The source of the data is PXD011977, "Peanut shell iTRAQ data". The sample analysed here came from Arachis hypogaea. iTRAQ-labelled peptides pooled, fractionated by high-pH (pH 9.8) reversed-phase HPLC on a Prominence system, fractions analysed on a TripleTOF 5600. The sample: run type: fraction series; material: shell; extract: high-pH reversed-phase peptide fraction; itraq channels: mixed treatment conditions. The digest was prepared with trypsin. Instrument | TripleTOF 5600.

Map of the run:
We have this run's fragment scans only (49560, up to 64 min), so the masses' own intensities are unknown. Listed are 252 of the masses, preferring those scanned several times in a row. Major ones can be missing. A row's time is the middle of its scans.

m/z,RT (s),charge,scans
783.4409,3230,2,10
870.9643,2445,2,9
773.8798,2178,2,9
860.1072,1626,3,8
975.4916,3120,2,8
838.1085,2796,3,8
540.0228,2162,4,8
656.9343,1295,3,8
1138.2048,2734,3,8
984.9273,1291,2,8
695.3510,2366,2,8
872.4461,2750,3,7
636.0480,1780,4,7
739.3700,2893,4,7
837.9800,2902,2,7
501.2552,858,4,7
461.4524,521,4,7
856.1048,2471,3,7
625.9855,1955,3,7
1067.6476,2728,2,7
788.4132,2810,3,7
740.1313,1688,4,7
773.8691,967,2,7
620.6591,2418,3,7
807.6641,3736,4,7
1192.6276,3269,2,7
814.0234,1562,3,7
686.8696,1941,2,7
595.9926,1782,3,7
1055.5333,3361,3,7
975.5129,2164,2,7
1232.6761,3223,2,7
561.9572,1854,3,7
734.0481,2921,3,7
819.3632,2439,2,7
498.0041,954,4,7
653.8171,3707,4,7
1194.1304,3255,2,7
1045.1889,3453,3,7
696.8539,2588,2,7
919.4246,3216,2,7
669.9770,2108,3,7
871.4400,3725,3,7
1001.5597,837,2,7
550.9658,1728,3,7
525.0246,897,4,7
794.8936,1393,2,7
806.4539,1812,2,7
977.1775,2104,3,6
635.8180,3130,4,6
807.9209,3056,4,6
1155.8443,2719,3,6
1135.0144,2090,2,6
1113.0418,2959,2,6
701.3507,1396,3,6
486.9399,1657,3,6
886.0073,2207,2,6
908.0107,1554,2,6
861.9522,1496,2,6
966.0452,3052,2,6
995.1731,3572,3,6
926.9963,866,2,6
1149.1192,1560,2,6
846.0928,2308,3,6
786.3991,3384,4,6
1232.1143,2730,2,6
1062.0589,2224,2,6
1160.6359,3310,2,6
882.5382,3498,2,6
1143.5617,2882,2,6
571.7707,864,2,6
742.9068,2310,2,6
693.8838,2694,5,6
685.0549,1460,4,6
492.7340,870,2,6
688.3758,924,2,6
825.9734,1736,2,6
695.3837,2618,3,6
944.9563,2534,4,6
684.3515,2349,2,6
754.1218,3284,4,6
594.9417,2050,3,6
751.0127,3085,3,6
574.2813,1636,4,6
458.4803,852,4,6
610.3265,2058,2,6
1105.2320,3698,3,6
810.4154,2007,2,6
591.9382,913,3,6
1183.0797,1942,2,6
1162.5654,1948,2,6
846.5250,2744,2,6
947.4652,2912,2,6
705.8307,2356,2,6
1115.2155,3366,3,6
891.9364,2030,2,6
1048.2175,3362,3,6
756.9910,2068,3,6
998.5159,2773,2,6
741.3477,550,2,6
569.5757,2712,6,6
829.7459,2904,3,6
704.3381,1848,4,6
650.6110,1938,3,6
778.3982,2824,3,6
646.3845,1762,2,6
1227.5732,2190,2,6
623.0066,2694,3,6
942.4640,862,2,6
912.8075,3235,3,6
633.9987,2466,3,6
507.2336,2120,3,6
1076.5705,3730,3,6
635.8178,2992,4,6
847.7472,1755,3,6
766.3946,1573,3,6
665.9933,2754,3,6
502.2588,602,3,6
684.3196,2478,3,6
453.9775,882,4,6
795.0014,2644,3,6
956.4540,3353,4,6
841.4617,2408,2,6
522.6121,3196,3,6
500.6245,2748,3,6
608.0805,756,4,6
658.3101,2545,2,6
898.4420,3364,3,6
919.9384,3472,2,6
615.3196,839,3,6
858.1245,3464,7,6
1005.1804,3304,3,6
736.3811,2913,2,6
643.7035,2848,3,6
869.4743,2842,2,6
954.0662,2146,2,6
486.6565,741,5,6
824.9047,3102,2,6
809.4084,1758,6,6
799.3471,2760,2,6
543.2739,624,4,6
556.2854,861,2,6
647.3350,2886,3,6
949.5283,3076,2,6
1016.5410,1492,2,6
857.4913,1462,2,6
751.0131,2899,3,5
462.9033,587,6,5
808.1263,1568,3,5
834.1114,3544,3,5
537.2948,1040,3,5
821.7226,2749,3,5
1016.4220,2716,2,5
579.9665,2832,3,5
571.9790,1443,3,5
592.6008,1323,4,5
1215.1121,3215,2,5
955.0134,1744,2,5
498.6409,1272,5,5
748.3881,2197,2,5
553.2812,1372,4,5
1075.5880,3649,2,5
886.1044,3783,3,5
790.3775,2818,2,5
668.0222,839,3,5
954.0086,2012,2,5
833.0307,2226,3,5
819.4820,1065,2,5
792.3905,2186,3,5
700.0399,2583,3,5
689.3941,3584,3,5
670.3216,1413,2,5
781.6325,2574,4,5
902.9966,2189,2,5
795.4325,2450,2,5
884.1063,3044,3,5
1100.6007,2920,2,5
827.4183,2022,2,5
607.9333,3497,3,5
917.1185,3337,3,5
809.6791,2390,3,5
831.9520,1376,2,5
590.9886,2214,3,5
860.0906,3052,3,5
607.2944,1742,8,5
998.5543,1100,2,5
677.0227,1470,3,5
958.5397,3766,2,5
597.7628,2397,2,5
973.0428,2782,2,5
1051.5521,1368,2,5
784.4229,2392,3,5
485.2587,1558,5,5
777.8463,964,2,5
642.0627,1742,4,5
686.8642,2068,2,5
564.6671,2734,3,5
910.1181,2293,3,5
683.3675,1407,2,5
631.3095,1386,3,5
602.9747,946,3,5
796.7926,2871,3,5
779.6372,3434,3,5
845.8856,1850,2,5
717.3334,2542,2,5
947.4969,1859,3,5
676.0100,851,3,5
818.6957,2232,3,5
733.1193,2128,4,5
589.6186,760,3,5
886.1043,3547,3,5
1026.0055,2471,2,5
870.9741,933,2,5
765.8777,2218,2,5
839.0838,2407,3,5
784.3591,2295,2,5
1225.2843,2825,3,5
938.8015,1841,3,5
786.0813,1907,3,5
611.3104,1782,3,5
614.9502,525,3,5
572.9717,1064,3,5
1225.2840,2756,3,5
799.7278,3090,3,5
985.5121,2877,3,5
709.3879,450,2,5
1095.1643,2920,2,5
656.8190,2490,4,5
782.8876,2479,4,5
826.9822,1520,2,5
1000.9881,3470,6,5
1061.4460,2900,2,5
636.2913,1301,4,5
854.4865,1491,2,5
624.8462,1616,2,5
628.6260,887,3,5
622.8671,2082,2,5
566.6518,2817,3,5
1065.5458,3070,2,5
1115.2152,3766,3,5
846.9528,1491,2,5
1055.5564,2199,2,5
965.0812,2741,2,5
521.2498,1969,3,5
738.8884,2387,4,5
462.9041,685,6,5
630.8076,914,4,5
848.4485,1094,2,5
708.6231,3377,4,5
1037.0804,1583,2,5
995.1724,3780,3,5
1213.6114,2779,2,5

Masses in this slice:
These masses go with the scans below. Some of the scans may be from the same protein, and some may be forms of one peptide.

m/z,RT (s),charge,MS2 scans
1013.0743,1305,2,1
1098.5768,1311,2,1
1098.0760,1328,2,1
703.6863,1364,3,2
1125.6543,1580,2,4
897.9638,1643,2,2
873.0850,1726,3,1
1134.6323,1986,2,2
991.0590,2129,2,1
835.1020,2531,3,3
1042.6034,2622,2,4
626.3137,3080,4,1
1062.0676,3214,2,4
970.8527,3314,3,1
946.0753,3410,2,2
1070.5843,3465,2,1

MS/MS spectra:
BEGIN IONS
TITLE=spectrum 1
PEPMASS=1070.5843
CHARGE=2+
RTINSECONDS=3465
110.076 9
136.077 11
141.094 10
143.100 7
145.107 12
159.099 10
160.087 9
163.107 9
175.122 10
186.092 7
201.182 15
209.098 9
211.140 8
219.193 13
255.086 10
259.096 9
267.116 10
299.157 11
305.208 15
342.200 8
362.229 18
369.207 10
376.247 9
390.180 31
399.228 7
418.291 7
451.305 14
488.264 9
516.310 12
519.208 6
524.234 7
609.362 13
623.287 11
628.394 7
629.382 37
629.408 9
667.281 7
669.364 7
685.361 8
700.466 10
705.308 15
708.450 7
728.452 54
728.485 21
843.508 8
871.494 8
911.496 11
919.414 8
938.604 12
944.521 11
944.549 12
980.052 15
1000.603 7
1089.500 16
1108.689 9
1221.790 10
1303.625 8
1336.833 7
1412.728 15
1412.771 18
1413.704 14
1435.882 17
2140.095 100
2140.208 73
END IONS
Annotation:
* 390.180 = y3 +HAY
* 519.208 = y4 +E
* 705.308 = y5 +W
* 919.414 = y7 +DV
* 1089.500 = y9 +GI
* 1412.728 = y12 +PLL
* 362.229 = b1 +[iTRAQ8plex]-G
* 516.310 = b3 +PG
* 629.382 = b4 +L
* 728.452 = b5 +V
* 938.604 = b7 +PL
* 1108.689 = b9 +LG
* 1221.790 = b10 +I
* 1336.833 = b11 +D
* 1435.882 = b12 +V
* 944.521 = b15^2 +WEH
* 980.052 = b16^2 +A
* 700.466 = a5
* 399.228 = int(LGID)
* 609.362 = int(PLLGID)
* 136.077 = imm(Y)
* 305.208 = whole tag
Candidates:
1. [iTRAQ8plex]-GPGLVPLLGIDVWEHAY (confidence 0.99)

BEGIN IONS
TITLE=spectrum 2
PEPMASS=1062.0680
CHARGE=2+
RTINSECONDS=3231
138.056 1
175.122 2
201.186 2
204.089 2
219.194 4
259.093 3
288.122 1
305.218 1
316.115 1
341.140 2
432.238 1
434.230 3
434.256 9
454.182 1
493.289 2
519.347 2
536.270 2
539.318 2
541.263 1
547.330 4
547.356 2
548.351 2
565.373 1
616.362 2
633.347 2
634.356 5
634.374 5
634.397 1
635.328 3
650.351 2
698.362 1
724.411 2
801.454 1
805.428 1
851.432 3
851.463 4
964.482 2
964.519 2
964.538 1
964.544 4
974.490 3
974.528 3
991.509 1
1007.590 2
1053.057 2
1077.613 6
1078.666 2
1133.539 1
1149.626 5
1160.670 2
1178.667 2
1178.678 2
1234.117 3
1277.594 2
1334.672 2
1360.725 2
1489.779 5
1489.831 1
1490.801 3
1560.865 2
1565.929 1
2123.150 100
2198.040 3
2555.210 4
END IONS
Annotation:
* 175.122 = y1 +R
* 650.351 = y5
* 1007.590 = y8 +MLI
* 1149.626 = y10 +AA
* 1489.779 = y13 +PQD
* 434.256 = b1 +[iTRAQ8plex]-E
* 547.330 = b2 +L
* 634.374 = b3 +S
* 974.528 = b6 +PQD
* 1360.725 = b10
* 633.347 = y5-17
* 616.362 = b3-18
* 519.347 = a2
* 1053.057 = parent-18^2
* 2123.150 = parent
* 305.218 = whole tag
* 1490.801 = y13+i
Candidates:
1. [iTRAQ8plex]-ELSPQDAAMLIQISFR (confidence 0.99)

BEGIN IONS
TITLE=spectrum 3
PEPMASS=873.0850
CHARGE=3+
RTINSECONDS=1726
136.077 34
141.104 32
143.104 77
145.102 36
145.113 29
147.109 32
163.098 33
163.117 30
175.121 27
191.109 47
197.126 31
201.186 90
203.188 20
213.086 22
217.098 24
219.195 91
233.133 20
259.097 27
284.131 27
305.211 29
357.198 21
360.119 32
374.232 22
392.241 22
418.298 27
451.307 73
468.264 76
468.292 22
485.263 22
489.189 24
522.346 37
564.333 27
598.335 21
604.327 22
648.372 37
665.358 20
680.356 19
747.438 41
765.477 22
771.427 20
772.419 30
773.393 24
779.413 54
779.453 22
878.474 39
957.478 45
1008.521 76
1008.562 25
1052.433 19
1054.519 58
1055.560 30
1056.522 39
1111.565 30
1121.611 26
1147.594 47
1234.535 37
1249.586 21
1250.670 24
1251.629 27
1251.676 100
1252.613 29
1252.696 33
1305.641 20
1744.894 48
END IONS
Annotation:
* 451.307 = y1 +K[iTRAQ8plex]
* 522.346 = y2 +A
* 765.477 = y5 +GSV
* 564.333 = y9^2
* 468.264 = b1 +[iTRAQ8plex]-Y
* 680.356 = b3 +PD
* 1234.535 = b7
* 1305.641 = b8 +A
* 747.438 = y5-18
* 374.232 = y5-18^2
* 648.372 = y11-17^2
* 136.077 = imm(Y)
* 305.211 = whole tag
Candidates:
1. [iTRAQ8plex]-YPDFEYDAQGGFGTGSVAK[iTRAQ8plex] (confidence 0.90)

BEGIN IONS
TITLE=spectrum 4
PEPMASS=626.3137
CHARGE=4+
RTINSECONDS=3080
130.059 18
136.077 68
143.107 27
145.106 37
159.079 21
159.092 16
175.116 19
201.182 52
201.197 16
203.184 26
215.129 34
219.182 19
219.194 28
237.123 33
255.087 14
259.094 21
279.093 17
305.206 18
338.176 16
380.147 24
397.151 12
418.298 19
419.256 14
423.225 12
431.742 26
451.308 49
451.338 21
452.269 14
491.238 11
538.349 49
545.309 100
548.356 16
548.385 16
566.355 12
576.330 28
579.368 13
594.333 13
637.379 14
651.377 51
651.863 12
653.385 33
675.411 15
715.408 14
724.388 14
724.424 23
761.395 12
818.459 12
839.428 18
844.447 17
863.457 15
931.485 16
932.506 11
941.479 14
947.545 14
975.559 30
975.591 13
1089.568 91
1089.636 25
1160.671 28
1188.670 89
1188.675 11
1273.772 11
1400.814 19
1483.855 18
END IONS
Annotation: no assignments
Candidates: no reliable match

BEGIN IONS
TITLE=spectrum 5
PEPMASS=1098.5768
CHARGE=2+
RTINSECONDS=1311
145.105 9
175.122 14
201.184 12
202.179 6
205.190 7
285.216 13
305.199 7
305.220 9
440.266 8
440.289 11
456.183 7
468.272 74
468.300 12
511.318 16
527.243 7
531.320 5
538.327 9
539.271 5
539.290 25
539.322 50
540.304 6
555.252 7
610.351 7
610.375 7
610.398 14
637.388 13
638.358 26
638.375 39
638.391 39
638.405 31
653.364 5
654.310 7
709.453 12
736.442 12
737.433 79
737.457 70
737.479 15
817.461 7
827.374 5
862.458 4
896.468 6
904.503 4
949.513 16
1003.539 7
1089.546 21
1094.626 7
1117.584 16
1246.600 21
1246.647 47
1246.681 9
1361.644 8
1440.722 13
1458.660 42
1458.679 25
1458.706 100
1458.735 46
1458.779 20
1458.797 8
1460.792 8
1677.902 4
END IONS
Annotation:
* 175.122 = y1 +R
* 531.320 = y5
* 817.461 = y8 +GQT
* 904.503 = y9 +S
* 1003.539 = y10 +V
* 1117.584 = y11 +N
* 1246.647 = y12 +E
* 1361.644 = y13 +D
* 1458.706 = y14 +P
* 468.272 = b1 +[iTRAQ8plex]-Y
* 539.322 = b2 +A
* 638.375 = b3 +V
* 737.457 = b4 +V
* 949.513 = b6 +PD
* 1440.722 = y14-18
* 440.289 = a1
* 511.318 = a2
* 610.398 = a3
* 709.453 = a4
* 1089.546 = parent-17^2
Candidates:
1. [iTRAQ8plex]-YAVVPDENVSGQTSGLVR isolated at M+1 (confidence 0.99)

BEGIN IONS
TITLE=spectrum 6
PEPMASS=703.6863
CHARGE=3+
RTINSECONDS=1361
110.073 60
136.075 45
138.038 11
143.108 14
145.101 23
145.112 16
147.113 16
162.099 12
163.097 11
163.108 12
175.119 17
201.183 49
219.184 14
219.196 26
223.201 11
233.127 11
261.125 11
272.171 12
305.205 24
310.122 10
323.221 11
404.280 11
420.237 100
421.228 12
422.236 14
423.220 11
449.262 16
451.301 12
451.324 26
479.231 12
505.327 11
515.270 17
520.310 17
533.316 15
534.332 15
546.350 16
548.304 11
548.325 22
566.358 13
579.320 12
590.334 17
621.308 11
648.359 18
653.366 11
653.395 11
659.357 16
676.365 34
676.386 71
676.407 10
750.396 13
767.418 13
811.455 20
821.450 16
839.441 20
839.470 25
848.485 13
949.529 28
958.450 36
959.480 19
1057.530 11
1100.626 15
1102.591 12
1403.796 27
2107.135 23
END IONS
Annotation:
* 451.324 = y1 +K[iTRAQ8plex]
* 566.358 = y2 +D
* 653.366 = y3 +S
* 767.418 = y4 +N
* 449.262 = b2 +[iTRAQ8plex]-SG
* 548.325 = b3 +V
* 676.386 = b4 +Q
* 839.470 = b5 +Y
* 750.396 = y4-17
* 659.357 = b4-17
* 821.450 = b5-18
* 811.455 = a5
* 136.075 = imm(Y)
* 305.205 = whole tag
Candidates:
1. [iTRAQ8plex]-SGVQYIADGFNSDK[iTRAQ8plex] (confidence 0.99)

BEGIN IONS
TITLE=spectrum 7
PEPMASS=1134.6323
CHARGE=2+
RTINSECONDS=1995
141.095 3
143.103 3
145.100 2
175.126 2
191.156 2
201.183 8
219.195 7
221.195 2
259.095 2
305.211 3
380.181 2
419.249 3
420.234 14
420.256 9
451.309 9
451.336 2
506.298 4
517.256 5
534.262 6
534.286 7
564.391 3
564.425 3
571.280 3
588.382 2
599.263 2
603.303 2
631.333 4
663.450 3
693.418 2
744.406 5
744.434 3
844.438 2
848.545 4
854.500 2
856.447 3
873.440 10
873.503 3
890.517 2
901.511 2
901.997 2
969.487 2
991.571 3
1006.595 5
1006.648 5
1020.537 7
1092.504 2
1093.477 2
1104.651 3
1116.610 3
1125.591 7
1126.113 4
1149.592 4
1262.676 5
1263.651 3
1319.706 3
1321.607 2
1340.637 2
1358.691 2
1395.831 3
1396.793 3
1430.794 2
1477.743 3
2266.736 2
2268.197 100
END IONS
Annotation:
* 451.309 = y1 +K[iTRAQ8plex]
* 564.391 = y2 +I
* 663.450 = y3 +V
* 848.545 = y5 +GQ
* 1006.595 = y7 +GT
* 1395.831 = y10 +FEL
* 420.234 = b1 +[iTRAQ8plex]-D
* 534.286 = b2 +N
* 631.333 = b3 +P
* 744.406 = b4 +I
* 873.440 = b5 +E
* 1020.537 = b6 +F
* 1149.592 = b7 +E
* 1262.676 = b8 +L
* 1319.706 = b9 +G
* 1477.743 = b11 +TG
* 517.256 = b2-17
* 856.447 = b5-17
* 506.298 = a2
* 1125.591 = parent-18^2
* 1126.113 = parent-17^2
* 305.211 = whole tag
Candidates:
1. [iTRAQ8plex]-DNPIEFELGTGQVIK[iTRAQ8plex] (confidence 0.99)

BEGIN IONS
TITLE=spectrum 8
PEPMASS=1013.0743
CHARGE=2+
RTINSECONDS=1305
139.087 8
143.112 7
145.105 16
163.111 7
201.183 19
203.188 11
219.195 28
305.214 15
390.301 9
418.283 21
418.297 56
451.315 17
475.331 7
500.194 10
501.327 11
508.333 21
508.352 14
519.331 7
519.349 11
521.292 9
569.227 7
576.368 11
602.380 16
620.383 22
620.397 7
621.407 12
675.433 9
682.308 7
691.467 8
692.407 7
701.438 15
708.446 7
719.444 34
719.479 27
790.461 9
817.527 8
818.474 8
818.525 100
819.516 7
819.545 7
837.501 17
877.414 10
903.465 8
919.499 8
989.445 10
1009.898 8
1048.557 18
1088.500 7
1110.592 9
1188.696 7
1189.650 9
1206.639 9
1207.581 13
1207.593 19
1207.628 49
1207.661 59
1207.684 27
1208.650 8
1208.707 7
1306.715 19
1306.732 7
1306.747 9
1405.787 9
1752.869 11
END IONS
Annotation:
* 451.315 = y1 +K[iTRAQ8plex]
* 508.333 = y2 +G
* 621.407 = y3 +I
* 708.446 = y4 +S
* 837.501 = y5 +E
* 1110.592 = y8 +GTD
* 1207.661 = y9 +P
* 1306.715 = y10 +V
* 1405.787 = y11 +V
* 418.297 = b1 +[iTRAQ8plex]-I
* 519.349 = b2 +T
* 620.397 = b3 +T
* 719.444 = b4 +V
* 818.525 = b5 +V
* 1188.696 = b9
* 819.516 = y5-18
* 1189.650 = y9-18
* 501.327 = b2-18
* 602.380 = b3-18
* 701.438 = b4-18
* 390.301 = a1
* 691.467 = a4
* 500.194 = int(PGTDE)
* 305.214 = whole tag
* 1208.650 = y9+i
Candidates:
1. [iTRAQ8plex]-ITTVVPGTDESIGK[iTRAQ8plex] (confidence 0.99)

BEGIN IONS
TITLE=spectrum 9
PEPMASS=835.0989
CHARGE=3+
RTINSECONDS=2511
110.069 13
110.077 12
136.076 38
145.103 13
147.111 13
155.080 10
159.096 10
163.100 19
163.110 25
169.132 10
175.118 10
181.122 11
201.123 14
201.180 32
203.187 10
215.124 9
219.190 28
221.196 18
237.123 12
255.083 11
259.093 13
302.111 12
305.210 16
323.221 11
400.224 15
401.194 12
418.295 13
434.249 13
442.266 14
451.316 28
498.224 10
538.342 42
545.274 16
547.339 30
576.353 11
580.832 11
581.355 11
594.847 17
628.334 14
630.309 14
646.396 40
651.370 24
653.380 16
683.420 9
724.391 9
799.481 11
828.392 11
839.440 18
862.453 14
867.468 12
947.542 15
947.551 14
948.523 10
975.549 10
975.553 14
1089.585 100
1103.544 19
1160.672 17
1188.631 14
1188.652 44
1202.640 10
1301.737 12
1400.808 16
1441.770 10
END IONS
Annotation: no assignments
Candidates: not identified

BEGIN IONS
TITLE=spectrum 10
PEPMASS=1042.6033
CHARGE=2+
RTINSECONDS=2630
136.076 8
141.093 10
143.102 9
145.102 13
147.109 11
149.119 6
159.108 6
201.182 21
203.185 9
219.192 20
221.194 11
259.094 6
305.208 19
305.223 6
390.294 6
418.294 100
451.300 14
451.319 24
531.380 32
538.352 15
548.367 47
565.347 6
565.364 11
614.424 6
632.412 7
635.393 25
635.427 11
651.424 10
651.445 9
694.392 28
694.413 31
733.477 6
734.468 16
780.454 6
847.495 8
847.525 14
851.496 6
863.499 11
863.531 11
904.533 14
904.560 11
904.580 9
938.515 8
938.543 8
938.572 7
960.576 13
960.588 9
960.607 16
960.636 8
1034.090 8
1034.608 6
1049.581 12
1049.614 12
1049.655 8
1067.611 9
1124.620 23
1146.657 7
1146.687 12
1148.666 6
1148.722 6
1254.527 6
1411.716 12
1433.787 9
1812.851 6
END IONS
Annotation:
* 451.319 = y1 +K[iTRAQ8plex]
* 538.352 = y2 +S
* 651.424 = y3 +L
* 780.454 = y4 +E
* 851.496 = y5 +A
* 938.543 = y6 +S
* 1124.620 = y7 +W
* 418.294 = b1 +[iTRAQ8plex]-I
* 531.380 = b2 +L
* 632.412 = b3 +T
* 733.477 = b4 +T
* 847.525 = b5 +N
* 960.607 = b6 +L
* 1146.687 = b7 +W
* 1433.787 = b10 +SAE
* 614.424 = b3-18
* 390.294 = a1
* 1034.090 = parent-17^2
* 305.208 = whole tag
* 1034.608 = parent-17^2+i
Candidates:
1. [iTRAQ8plex]-ILTTNLWSAELSK[iTRAQ8plex] (confidence 0.70)
2. [iTRAQ8plex]-IITTNIWSAELSK[iTRAQ8plex] (confidence 0.30)
The sequence fits with Ile and with Leu.
Probable second peptide in the scan: [iTRAQ8plex]-LFEPIYDQTDGGDGYVSVEVSPK[iTRAQ8plex], 3+, precursor 1041.86. Ions: y2 548.367, b2 565.364, y3 635.393, b3 694.413, y4 734.468, y5 863.499, b5 904.533, y7 1049.614, b6 1067.611, y8 1148.666, b14 1812.851

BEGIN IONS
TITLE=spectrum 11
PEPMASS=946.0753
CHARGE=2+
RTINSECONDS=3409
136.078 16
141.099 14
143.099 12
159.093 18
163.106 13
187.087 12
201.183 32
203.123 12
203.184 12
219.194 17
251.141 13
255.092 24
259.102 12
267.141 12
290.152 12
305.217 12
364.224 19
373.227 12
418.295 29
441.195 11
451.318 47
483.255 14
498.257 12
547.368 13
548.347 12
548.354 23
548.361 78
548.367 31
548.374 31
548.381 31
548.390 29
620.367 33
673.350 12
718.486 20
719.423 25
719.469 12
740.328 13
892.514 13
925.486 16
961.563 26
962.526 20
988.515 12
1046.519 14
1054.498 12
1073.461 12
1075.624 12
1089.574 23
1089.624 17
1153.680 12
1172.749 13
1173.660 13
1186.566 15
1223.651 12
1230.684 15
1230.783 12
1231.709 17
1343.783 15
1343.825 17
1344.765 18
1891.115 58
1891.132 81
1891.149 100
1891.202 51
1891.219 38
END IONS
Annotation:
* 451.318 = y1 +K[iTRAQ8plex]
* 548.374 = y2 +P
* 718.486 = y4 +GI
* 1172.749 = y8
* 418.295 = b1 +[iTRAQ8plex]-L
* 620.367 = b3 +SD
* 719.423 = b4 +V
* 961.563 = b6 +LE
* 1173.660 = b8 +LV
* 1230.684 = b9 +G
* 1343.825 = b10 +I
* 1891.149 = parent
* 305.217 = whole tag
Candidates:
1. [iTRAQ8plex]-LSDVLELVGIPK[iTRAQ8plex] (confidence 0.99)

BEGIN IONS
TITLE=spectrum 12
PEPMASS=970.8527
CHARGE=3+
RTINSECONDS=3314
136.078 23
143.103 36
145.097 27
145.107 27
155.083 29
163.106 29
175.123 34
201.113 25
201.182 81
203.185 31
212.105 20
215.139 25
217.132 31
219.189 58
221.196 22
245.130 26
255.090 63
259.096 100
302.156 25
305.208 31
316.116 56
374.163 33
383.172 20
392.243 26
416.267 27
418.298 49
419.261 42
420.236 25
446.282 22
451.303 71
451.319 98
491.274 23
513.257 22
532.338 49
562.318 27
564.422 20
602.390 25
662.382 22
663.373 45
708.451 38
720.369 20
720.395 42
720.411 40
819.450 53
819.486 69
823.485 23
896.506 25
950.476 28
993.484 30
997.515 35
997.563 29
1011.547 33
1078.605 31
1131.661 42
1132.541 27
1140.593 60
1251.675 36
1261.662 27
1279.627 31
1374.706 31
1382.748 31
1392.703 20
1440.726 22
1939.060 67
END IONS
Annotation:
* 451.319 = y1 +K[iTRAQ8plex]
* 564.422 = y2 +L
* 419.261 = b1 +[iTRAQ8plex]-N
* 532.338 = b2 +L
* 663.373 = b3 +M
* 720.395 = b4 +G
* 819.486 = b5 +V
* 950.476 = b6 +M
* 1078.605 = b7 +Q
* 1279.627 = b10 +GGS
* 1392.703 = b11 +I
* 1261.662 = b10-18
* 1374.706 = b11-18
* 302.156 = int(LMG)
* 305.208 = whole tag
Candidates:
1. [iTRAQ8plex]-NLMGVMQGGSIPTLSNLEEALK[iTRAQ8plex] (confidence 0.99)
Probable second peptide in the scan: [iTRAQ8plex]-LTYTLDEIEGPFEVSSDGTVK[iTRAQ8plex], 3+, precursor 970.17. Ions: y4 708.451, y5 823.485, b7 1140.593, b9 1382.748

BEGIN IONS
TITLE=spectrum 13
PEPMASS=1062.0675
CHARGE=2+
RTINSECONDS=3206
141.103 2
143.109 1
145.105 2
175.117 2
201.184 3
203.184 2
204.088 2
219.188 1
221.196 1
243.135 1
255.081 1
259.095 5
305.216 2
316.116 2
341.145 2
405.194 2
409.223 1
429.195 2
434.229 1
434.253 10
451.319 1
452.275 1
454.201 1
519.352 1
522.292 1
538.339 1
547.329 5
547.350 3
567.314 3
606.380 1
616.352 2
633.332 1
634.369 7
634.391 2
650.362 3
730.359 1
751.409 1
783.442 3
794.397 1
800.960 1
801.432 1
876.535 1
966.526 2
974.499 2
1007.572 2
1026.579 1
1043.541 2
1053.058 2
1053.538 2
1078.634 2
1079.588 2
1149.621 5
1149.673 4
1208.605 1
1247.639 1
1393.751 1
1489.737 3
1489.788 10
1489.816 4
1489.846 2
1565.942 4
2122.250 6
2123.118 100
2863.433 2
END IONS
The same precursor as scan 2 and at about the same time. Shared peaks include that scan's b1, b2, b3, y1, y5, y8, y10 and y13.
Annotation:
* 175.117 = y1 +R
* 409.223 = y3 +SF
* 522.292 = y4 +I
* 650.362 = y5 +Q
* 876.535 = y7 +LI
* 1007.572 = y8 +M
* 1078.634 = y9 +A
* 1149.621 = y10 +A
* 1489.788 = y13 +PQD
* 434.253 = b1 +[iTRAQ8plex]-E
* 547.329 = b2 +L
* 634.369 = b3 +S
* 974.499 = b6 +PQD
* 1247.639 = b9 +AAM
* 633.332 = y5-17
* 616.352 = b3-18
* 519.352 = a2
* 606.380 = a3
* 1053.058 = parent-18^2
* 1053.538 = parent-17^2
* 2123.118 = parent
* 341.145 = int(PQD)
* 305.216 = whole tag
Candidates:
1. [iTRAQ8plex]-ELSPQDAAMLIQISFR (confidence 0.99)

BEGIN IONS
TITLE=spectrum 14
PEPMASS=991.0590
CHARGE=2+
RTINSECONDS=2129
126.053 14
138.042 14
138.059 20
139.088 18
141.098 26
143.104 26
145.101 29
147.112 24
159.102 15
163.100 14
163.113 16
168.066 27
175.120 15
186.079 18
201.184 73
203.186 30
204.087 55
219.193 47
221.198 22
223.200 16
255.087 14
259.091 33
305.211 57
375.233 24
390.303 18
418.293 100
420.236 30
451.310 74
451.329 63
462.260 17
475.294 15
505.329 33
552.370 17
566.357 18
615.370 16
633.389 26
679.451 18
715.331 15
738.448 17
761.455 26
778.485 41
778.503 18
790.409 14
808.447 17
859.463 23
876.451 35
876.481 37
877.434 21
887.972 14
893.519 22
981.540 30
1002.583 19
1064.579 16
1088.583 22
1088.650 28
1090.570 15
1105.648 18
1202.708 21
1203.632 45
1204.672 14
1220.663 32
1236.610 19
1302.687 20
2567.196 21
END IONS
Annotation:
* 451.310 = y1 +K[iTRAQ8plex]
* 566.357 = y2 +D
* 679.451 = y3 +L
* 778.503 = y4 +V
* 893.519 = y5 +D
* 1105.648 = y7 +IV
* 1220.663 = y8 +D
* 418.293 = b1 +[iTRAQ8plex]-I
* 505.329 = b2 +S
* 633.389 = b3 +Q
* 761.455 = b4 +Q
* 876.481 = b5 +D
* 1088.650 = b7 +IV
* 1203.632 = b8 +D
* 1302.687 = b9 +V
* 1202.708 = y8-18
* 615.370 = b3-18
* 859.463 = b5-17
* 390.303 = a1
* 305.211 = whole tag
Candidates:
1. [iTRAQ8plex]-ISQQDIVDVLDK[iTRAQ8plex] (confidence 0.99)

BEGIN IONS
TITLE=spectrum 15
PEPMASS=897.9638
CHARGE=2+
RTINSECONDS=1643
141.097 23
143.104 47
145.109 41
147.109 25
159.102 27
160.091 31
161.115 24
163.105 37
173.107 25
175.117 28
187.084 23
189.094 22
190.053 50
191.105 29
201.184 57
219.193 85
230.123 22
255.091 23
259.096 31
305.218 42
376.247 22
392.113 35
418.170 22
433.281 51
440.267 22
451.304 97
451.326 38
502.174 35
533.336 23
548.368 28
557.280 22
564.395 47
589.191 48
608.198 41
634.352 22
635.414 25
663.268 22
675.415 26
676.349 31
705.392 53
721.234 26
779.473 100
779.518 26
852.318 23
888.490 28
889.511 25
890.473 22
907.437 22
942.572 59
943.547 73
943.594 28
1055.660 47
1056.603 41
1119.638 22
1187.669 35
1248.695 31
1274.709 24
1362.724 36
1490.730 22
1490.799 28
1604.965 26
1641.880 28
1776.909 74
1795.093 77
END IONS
Annotation:
* 175.117 = y1 +R
* 634.352 = y6
* 705.392 = y7 +A
* 907.437 = y9 +SD
* 1119.638 = y11 +VI
* 1248.695 = y12 +E
* 1362.724 = y13 +N
* 433.281 = b1 +[iTRAQ8plex]-Q
* 676.349 = b3 +NE
* 888.490 = b5 +VI
Candidates:
1. [iTRAQ8plex]-QNEVISDAFVAAAR (confidence 0.90)

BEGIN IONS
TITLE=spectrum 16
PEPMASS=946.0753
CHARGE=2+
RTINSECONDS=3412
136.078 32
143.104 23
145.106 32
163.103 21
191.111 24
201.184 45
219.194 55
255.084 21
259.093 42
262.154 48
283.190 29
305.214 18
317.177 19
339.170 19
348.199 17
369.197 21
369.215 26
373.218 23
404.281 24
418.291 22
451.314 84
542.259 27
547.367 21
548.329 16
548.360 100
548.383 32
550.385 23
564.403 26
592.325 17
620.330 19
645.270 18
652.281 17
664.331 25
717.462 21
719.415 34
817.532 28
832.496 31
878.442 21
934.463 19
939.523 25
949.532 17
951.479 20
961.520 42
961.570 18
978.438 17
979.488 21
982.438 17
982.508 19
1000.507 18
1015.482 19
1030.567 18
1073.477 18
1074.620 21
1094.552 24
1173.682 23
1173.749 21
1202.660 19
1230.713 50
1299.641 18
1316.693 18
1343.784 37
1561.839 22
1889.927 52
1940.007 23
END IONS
The same precursor as scan 11 and at about the same time. Shared peaks include scan 11's b1, b4, b8, y1 and y2.
Annotation:
* 451.314 = y1 +K[iTRAQ8plex]
* 548.360 = y2 +P
* 817.532 = y5 +VGI
* 418.291 = b1 +[iTRAQ8plex]-L
* 620.330 = b3 +SD
* 719.415 = b4 +V
* 832.496 = b5 +L
* 961.520 = b6 +E
* 1074.620 = b7 +L
* 1173.682 = b8 +V
* 1230.713 = b9 +G
* 1343.784 = b10 +I
Candidates:
1. [iTRAQ8plex]-LSDVLELVGIPK[iTRAQ8plex] (confidence 0.99)

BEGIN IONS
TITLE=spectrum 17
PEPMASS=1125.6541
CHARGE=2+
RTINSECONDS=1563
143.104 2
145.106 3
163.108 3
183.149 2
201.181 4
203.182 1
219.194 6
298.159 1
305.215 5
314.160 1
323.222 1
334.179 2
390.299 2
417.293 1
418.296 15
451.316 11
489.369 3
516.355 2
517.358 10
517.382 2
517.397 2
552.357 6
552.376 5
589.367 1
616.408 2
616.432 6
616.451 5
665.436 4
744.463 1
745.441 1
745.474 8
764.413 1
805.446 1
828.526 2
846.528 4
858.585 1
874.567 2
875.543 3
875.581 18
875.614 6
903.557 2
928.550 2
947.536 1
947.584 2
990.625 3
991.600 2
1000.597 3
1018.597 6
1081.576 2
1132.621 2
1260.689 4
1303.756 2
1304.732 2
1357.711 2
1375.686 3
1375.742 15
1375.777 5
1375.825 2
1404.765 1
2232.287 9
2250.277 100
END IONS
Annotation:
* 451.316 = y1 +K[iTRAQ8plex]
* 552.357 = y2 +T
* 665.436 = y3 +I
* 875.581 = y5 +PL
* 990.625 = y6 +D
* 1303.756 = y9 +ANQ
* 1404.765 = y10 +T
* 418.296 = b1 +[iTRAQ8plex]-L
* 517.358 = b2 +V
* 616.432 = b3 +V
* 745.474 = b4 +E
* 846.528 = b5 +T
* 947.584 = b6 +T
* 1018.597 = b7 +A
* 1132.621 = b8 +N
* 1260.689 = b9 +Q
* 1375.742 = b10 +D
* 858.585 = y5-17
* 828.526 = b5-18
* 1000.597 = b7-18
* 1357.711 = b10-18
* 390.299 = a1
* 489.369 = a2
* 2250.277 = parent
* 305.215 = whole tag
Candidates:
1. [iTRAQ8plex]-LVVETTANQDPLITK[iTRAQ8plex] (confidence 0.99)

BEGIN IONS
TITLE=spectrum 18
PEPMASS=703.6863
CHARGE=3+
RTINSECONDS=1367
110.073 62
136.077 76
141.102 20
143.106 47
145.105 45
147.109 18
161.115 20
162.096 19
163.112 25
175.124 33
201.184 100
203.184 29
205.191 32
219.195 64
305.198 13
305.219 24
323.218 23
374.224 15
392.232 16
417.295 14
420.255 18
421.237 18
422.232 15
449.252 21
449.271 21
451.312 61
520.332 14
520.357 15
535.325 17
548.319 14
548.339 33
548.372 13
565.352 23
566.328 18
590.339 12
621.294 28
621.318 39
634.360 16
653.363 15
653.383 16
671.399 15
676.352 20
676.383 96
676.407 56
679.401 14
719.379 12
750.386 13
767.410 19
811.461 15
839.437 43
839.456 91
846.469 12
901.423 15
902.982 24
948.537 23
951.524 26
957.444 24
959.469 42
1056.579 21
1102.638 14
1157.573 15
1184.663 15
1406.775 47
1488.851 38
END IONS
The same precursor as scan 6 and at about the same time. The peaks in common include that scan's b2, b4, b5 and y4.
Annotation:
* 451.312 = y1 +K[iTRAQ8plex]
* 566.328 = y2 +D
* 653.383 = y3 +S
* 767.410 = y4 +N
* 1157.573 = y8
* 392.232 = b1 +[iTRAQ8plex]-S
* 449.271 = b2 +G
* 548.339 = b3 +V
* 676.383 = b4 +Q
* 839.456 = b5 +Y
* 750.386 = y4-17
* 449.252 = y5-17^2
* 520.332 = a3
* 811.461 = a5
* 136.077 = imm(Y)
Candidates:
1. [iTRAQ8plex]-SGVQYIADGFNSDK[iTRAQ8plex] (confidence 0.99)

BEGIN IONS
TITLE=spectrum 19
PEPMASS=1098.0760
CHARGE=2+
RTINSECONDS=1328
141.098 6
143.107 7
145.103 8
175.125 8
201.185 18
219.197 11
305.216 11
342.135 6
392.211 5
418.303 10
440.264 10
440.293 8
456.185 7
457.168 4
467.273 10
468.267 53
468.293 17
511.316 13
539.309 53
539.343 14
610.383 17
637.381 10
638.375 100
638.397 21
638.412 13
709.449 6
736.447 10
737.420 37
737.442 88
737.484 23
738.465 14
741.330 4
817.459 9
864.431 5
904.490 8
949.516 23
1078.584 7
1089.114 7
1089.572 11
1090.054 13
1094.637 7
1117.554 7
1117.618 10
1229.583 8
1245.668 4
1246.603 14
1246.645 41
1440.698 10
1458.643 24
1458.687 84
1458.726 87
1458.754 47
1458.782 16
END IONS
Annotation:
* 175.125 = y1 +R
* 817.459 = y8
* 904.490 = y9 +S
* 1117.618 = y11 +NV
* 1246.645 = y12 +E
* 1458.726 = y14 +PD
* 864.431 = y17^2 +AVV
* 468.267 = b1 +[iTRAQ8plex]-Y
* 539.309 = b2 +A
* 638.375 = b3 +V
* 737.442 = b4 +V
* 949.516 = b6 +PD
* 1078.584 = b7 +E
* 1229.583 = y12-17
* 1440.698 = y14-18
* 440.293 = a1
* 511.316 = a2
* 610.383 = a3
* 709.449 = a4
* 1089.114 = parent-18^2
* 1089.572 = parent-17^2
* 342.135 = int(PDE)
* 305.216 = whole tag
Candidates:
1. [iTRAQ8plex]-YAVVPDENVSGQTSGLVR (confidence 0.99)

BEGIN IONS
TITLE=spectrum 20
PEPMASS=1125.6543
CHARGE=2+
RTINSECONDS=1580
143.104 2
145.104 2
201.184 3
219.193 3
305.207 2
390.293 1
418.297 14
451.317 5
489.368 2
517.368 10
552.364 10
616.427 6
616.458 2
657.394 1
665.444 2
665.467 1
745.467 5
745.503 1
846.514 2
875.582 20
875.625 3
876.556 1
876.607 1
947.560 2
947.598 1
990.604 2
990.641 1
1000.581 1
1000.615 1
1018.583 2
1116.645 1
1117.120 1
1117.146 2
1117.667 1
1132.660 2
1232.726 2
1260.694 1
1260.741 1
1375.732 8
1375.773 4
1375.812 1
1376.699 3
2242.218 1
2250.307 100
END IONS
The same precursor as scan 17 and at about the same time. Shared peaks include scan 17's b7, b9, b10, y1, y2, y3, y5 and y6.
Annotation:
* 451.317 = y1 +K[iTRAQ8plex]
* 552.364 = y2 +T
* 665.444 = y3 +I
* 875.582 = y5 +PL
* 990.604 = y6 +D
* 1232.726 = y8 +NQ
* 418.297 = b1 +[iTRAQ8plex]-L
* 517.368 = b2 +V
* 616.427 = b3 +V
* 745.467 = b4 +E
* 846.514 = b5 +T
* 947.560 = b6 +T
* 1018.583 = b7 +A
* 1132.660 = b8 +N
* 1260.694 = b9 +Q
* 1375.732 = b10 +D
* 1000.615 = b7-18
* 390.293 = a1
* 489.368 = a2
* 1116.645 = parent-18^2
* 1117.146 = parent-17^2
* 2250.307 = parent
* 305.207 = whole tag
Candidates:
1. [iTRAQ8plex]-LVVETTANQDPLITK[iTRAQ8plex] (confidence 0.99)

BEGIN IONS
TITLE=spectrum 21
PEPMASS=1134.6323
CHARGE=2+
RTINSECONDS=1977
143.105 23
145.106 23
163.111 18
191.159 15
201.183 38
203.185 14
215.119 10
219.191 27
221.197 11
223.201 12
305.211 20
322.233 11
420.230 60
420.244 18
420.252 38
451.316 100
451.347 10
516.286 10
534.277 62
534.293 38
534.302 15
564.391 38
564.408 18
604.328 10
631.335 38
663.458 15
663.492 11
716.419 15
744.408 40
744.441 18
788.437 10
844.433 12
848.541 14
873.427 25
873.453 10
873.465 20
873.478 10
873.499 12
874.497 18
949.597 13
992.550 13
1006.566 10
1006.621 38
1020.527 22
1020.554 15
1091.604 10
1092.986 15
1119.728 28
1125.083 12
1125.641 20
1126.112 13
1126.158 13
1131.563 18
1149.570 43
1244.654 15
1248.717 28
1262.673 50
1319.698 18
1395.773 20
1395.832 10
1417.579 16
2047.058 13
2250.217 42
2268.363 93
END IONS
The same precursor as scan 7 and at about the same time. The peaks in common include that scan's b6, b7, b8, b9, y1, y3, y5 and y10.
Annotation:
* 451.316 = y1 +K[iTRAQ8plex]
* 564.408 = y2 +I
* 663.458 = y3 +V
* 848.541 = y5 +GQ
* 949.597 = y6 +T
* 1006.621 = y7 +G
* 1119.728 = y8 +L
* 1248.717 = y9 +E
* 1395.832 = y10 +F
* 420.244 = b1 +[iTRAQ8plex]-D
* 534.277 = b2 +N
* 631.335 = b3 +P
* 744.408 = b4 +I
* 873.465 = b5 +E
* 1020.527 = b6 +F
* 1149.570 = b7 +E
* 1262.673 = b8 +L
* 1319.698 = b9 +G
* 516.286 = b2-18
* 1131.563 = b7-18
* 1244.654 = b8-18
* 716.419 = a4
* 1125.641 = parent-18^2
* 1126.112 = parent-17^2
* 305.211 = whole tag
* 1126.158 = parent-18^2+i
Candidates:
1. [iTRAQ8plex]-DNPIEFELGTGQVIK[iTRAQ8plex] (confidence 0.99)

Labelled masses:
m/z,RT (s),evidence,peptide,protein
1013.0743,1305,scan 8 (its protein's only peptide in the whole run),[iTRAQ8plex]-ITTVVPGTDESIGK[iTRAQ8plex],ACT domain-containing protein (A0A445DN93) (rests on one peptide)
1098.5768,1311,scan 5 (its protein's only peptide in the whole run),[iTRAQ8plex]-YAVVPDENVSGQTSGLVR isolated at M+1,RCC1-like domain-containing protein (A0A445C178) (rests on one peptide)
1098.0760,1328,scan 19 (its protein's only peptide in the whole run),[iTRAQ8plex]-YAVVPDENVSGQTSGLVR,RCC1-like domain-containing protein (A0A445C178) (rests on one peptide)
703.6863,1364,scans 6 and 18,[iTRAQ8plex]-SGVQYIADGFNSDK[iTRAQ8plex],Sulfite oxidase (A0A444YUR8)
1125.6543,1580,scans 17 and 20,[iTRAQ8plex]-LVVETTANQDPLITK[iTRAQ8plex],Superoxide dismutase (A0A445B5S3)
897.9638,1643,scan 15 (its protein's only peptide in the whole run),[iTRAQ8plex]-QNEVISDAFVAAAR,Uncharacterized protein (A0A445D394) (rests on one peptide)
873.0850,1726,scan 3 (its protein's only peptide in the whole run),[iTRAQ8plex]-YPDFEYDAQGGFGTGSVAK[iTRAQ8plex],Uncharacterized protein (A0A444YXW3) (rests on one peptide)
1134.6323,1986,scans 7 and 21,[iTRAQ8plex]-DNPIEFELGTGQVIK[iTRAQ8plex],peptidylprolyl isomerase (A0A445DGQ0)
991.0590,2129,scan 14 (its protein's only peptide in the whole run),[iTRAQ8plex]-ISQQDIVDVLDK[iTRAQ8plex],AAA+ ATPase domain-containing protein (A0A445CGP0) (rests on one peptide)
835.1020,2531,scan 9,unlabelled,-
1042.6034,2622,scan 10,[iTRAQ8plex]-ILTTNLWSAELSK[iTRAQ8plex] (I or L uncertain),UDP-glucose 6-dehydrogenase (A0A445DBF2)
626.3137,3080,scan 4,unlabelled,-
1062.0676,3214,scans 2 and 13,[iTRAQ8plex]-ELSPQDAAMLIQISFR,BAG domain-containing protein (A0A445A6Q1)
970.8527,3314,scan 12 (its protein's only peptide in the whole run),[iTRAQ8plex]-NLMGVMQGGSIPTLSNLEEALK[iTRAQ8plex],signal-recognition-particle GTPase (A0A445CQI5) (rests on one peptide)
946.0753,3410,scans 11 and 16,[iTRAQ8plex]-LSDVLELVGIPK[iTRAQ8plex],Sulfite oxidase (A0A444YUR8)
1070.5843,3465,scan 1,[iTRAQ8plex]-GPGLVPLLGIDVWEHAY,Superoxide dismutase (A0A445B5S3)

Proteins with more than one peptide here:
- Scans 1, 17 and 20: 2 peptides of Superoxide dismutase (Ahy_A10g048729, A0A445B5S3). These scans cover residues 173-204 of its 237 residues.
- Scans 6, 11, 16 and 18: 2 peptides of Sulfite oxidase (Ahy_B06g085499, A0A444YUR8). These scans cover residues 184-195 and 372-385 of its 445 residues.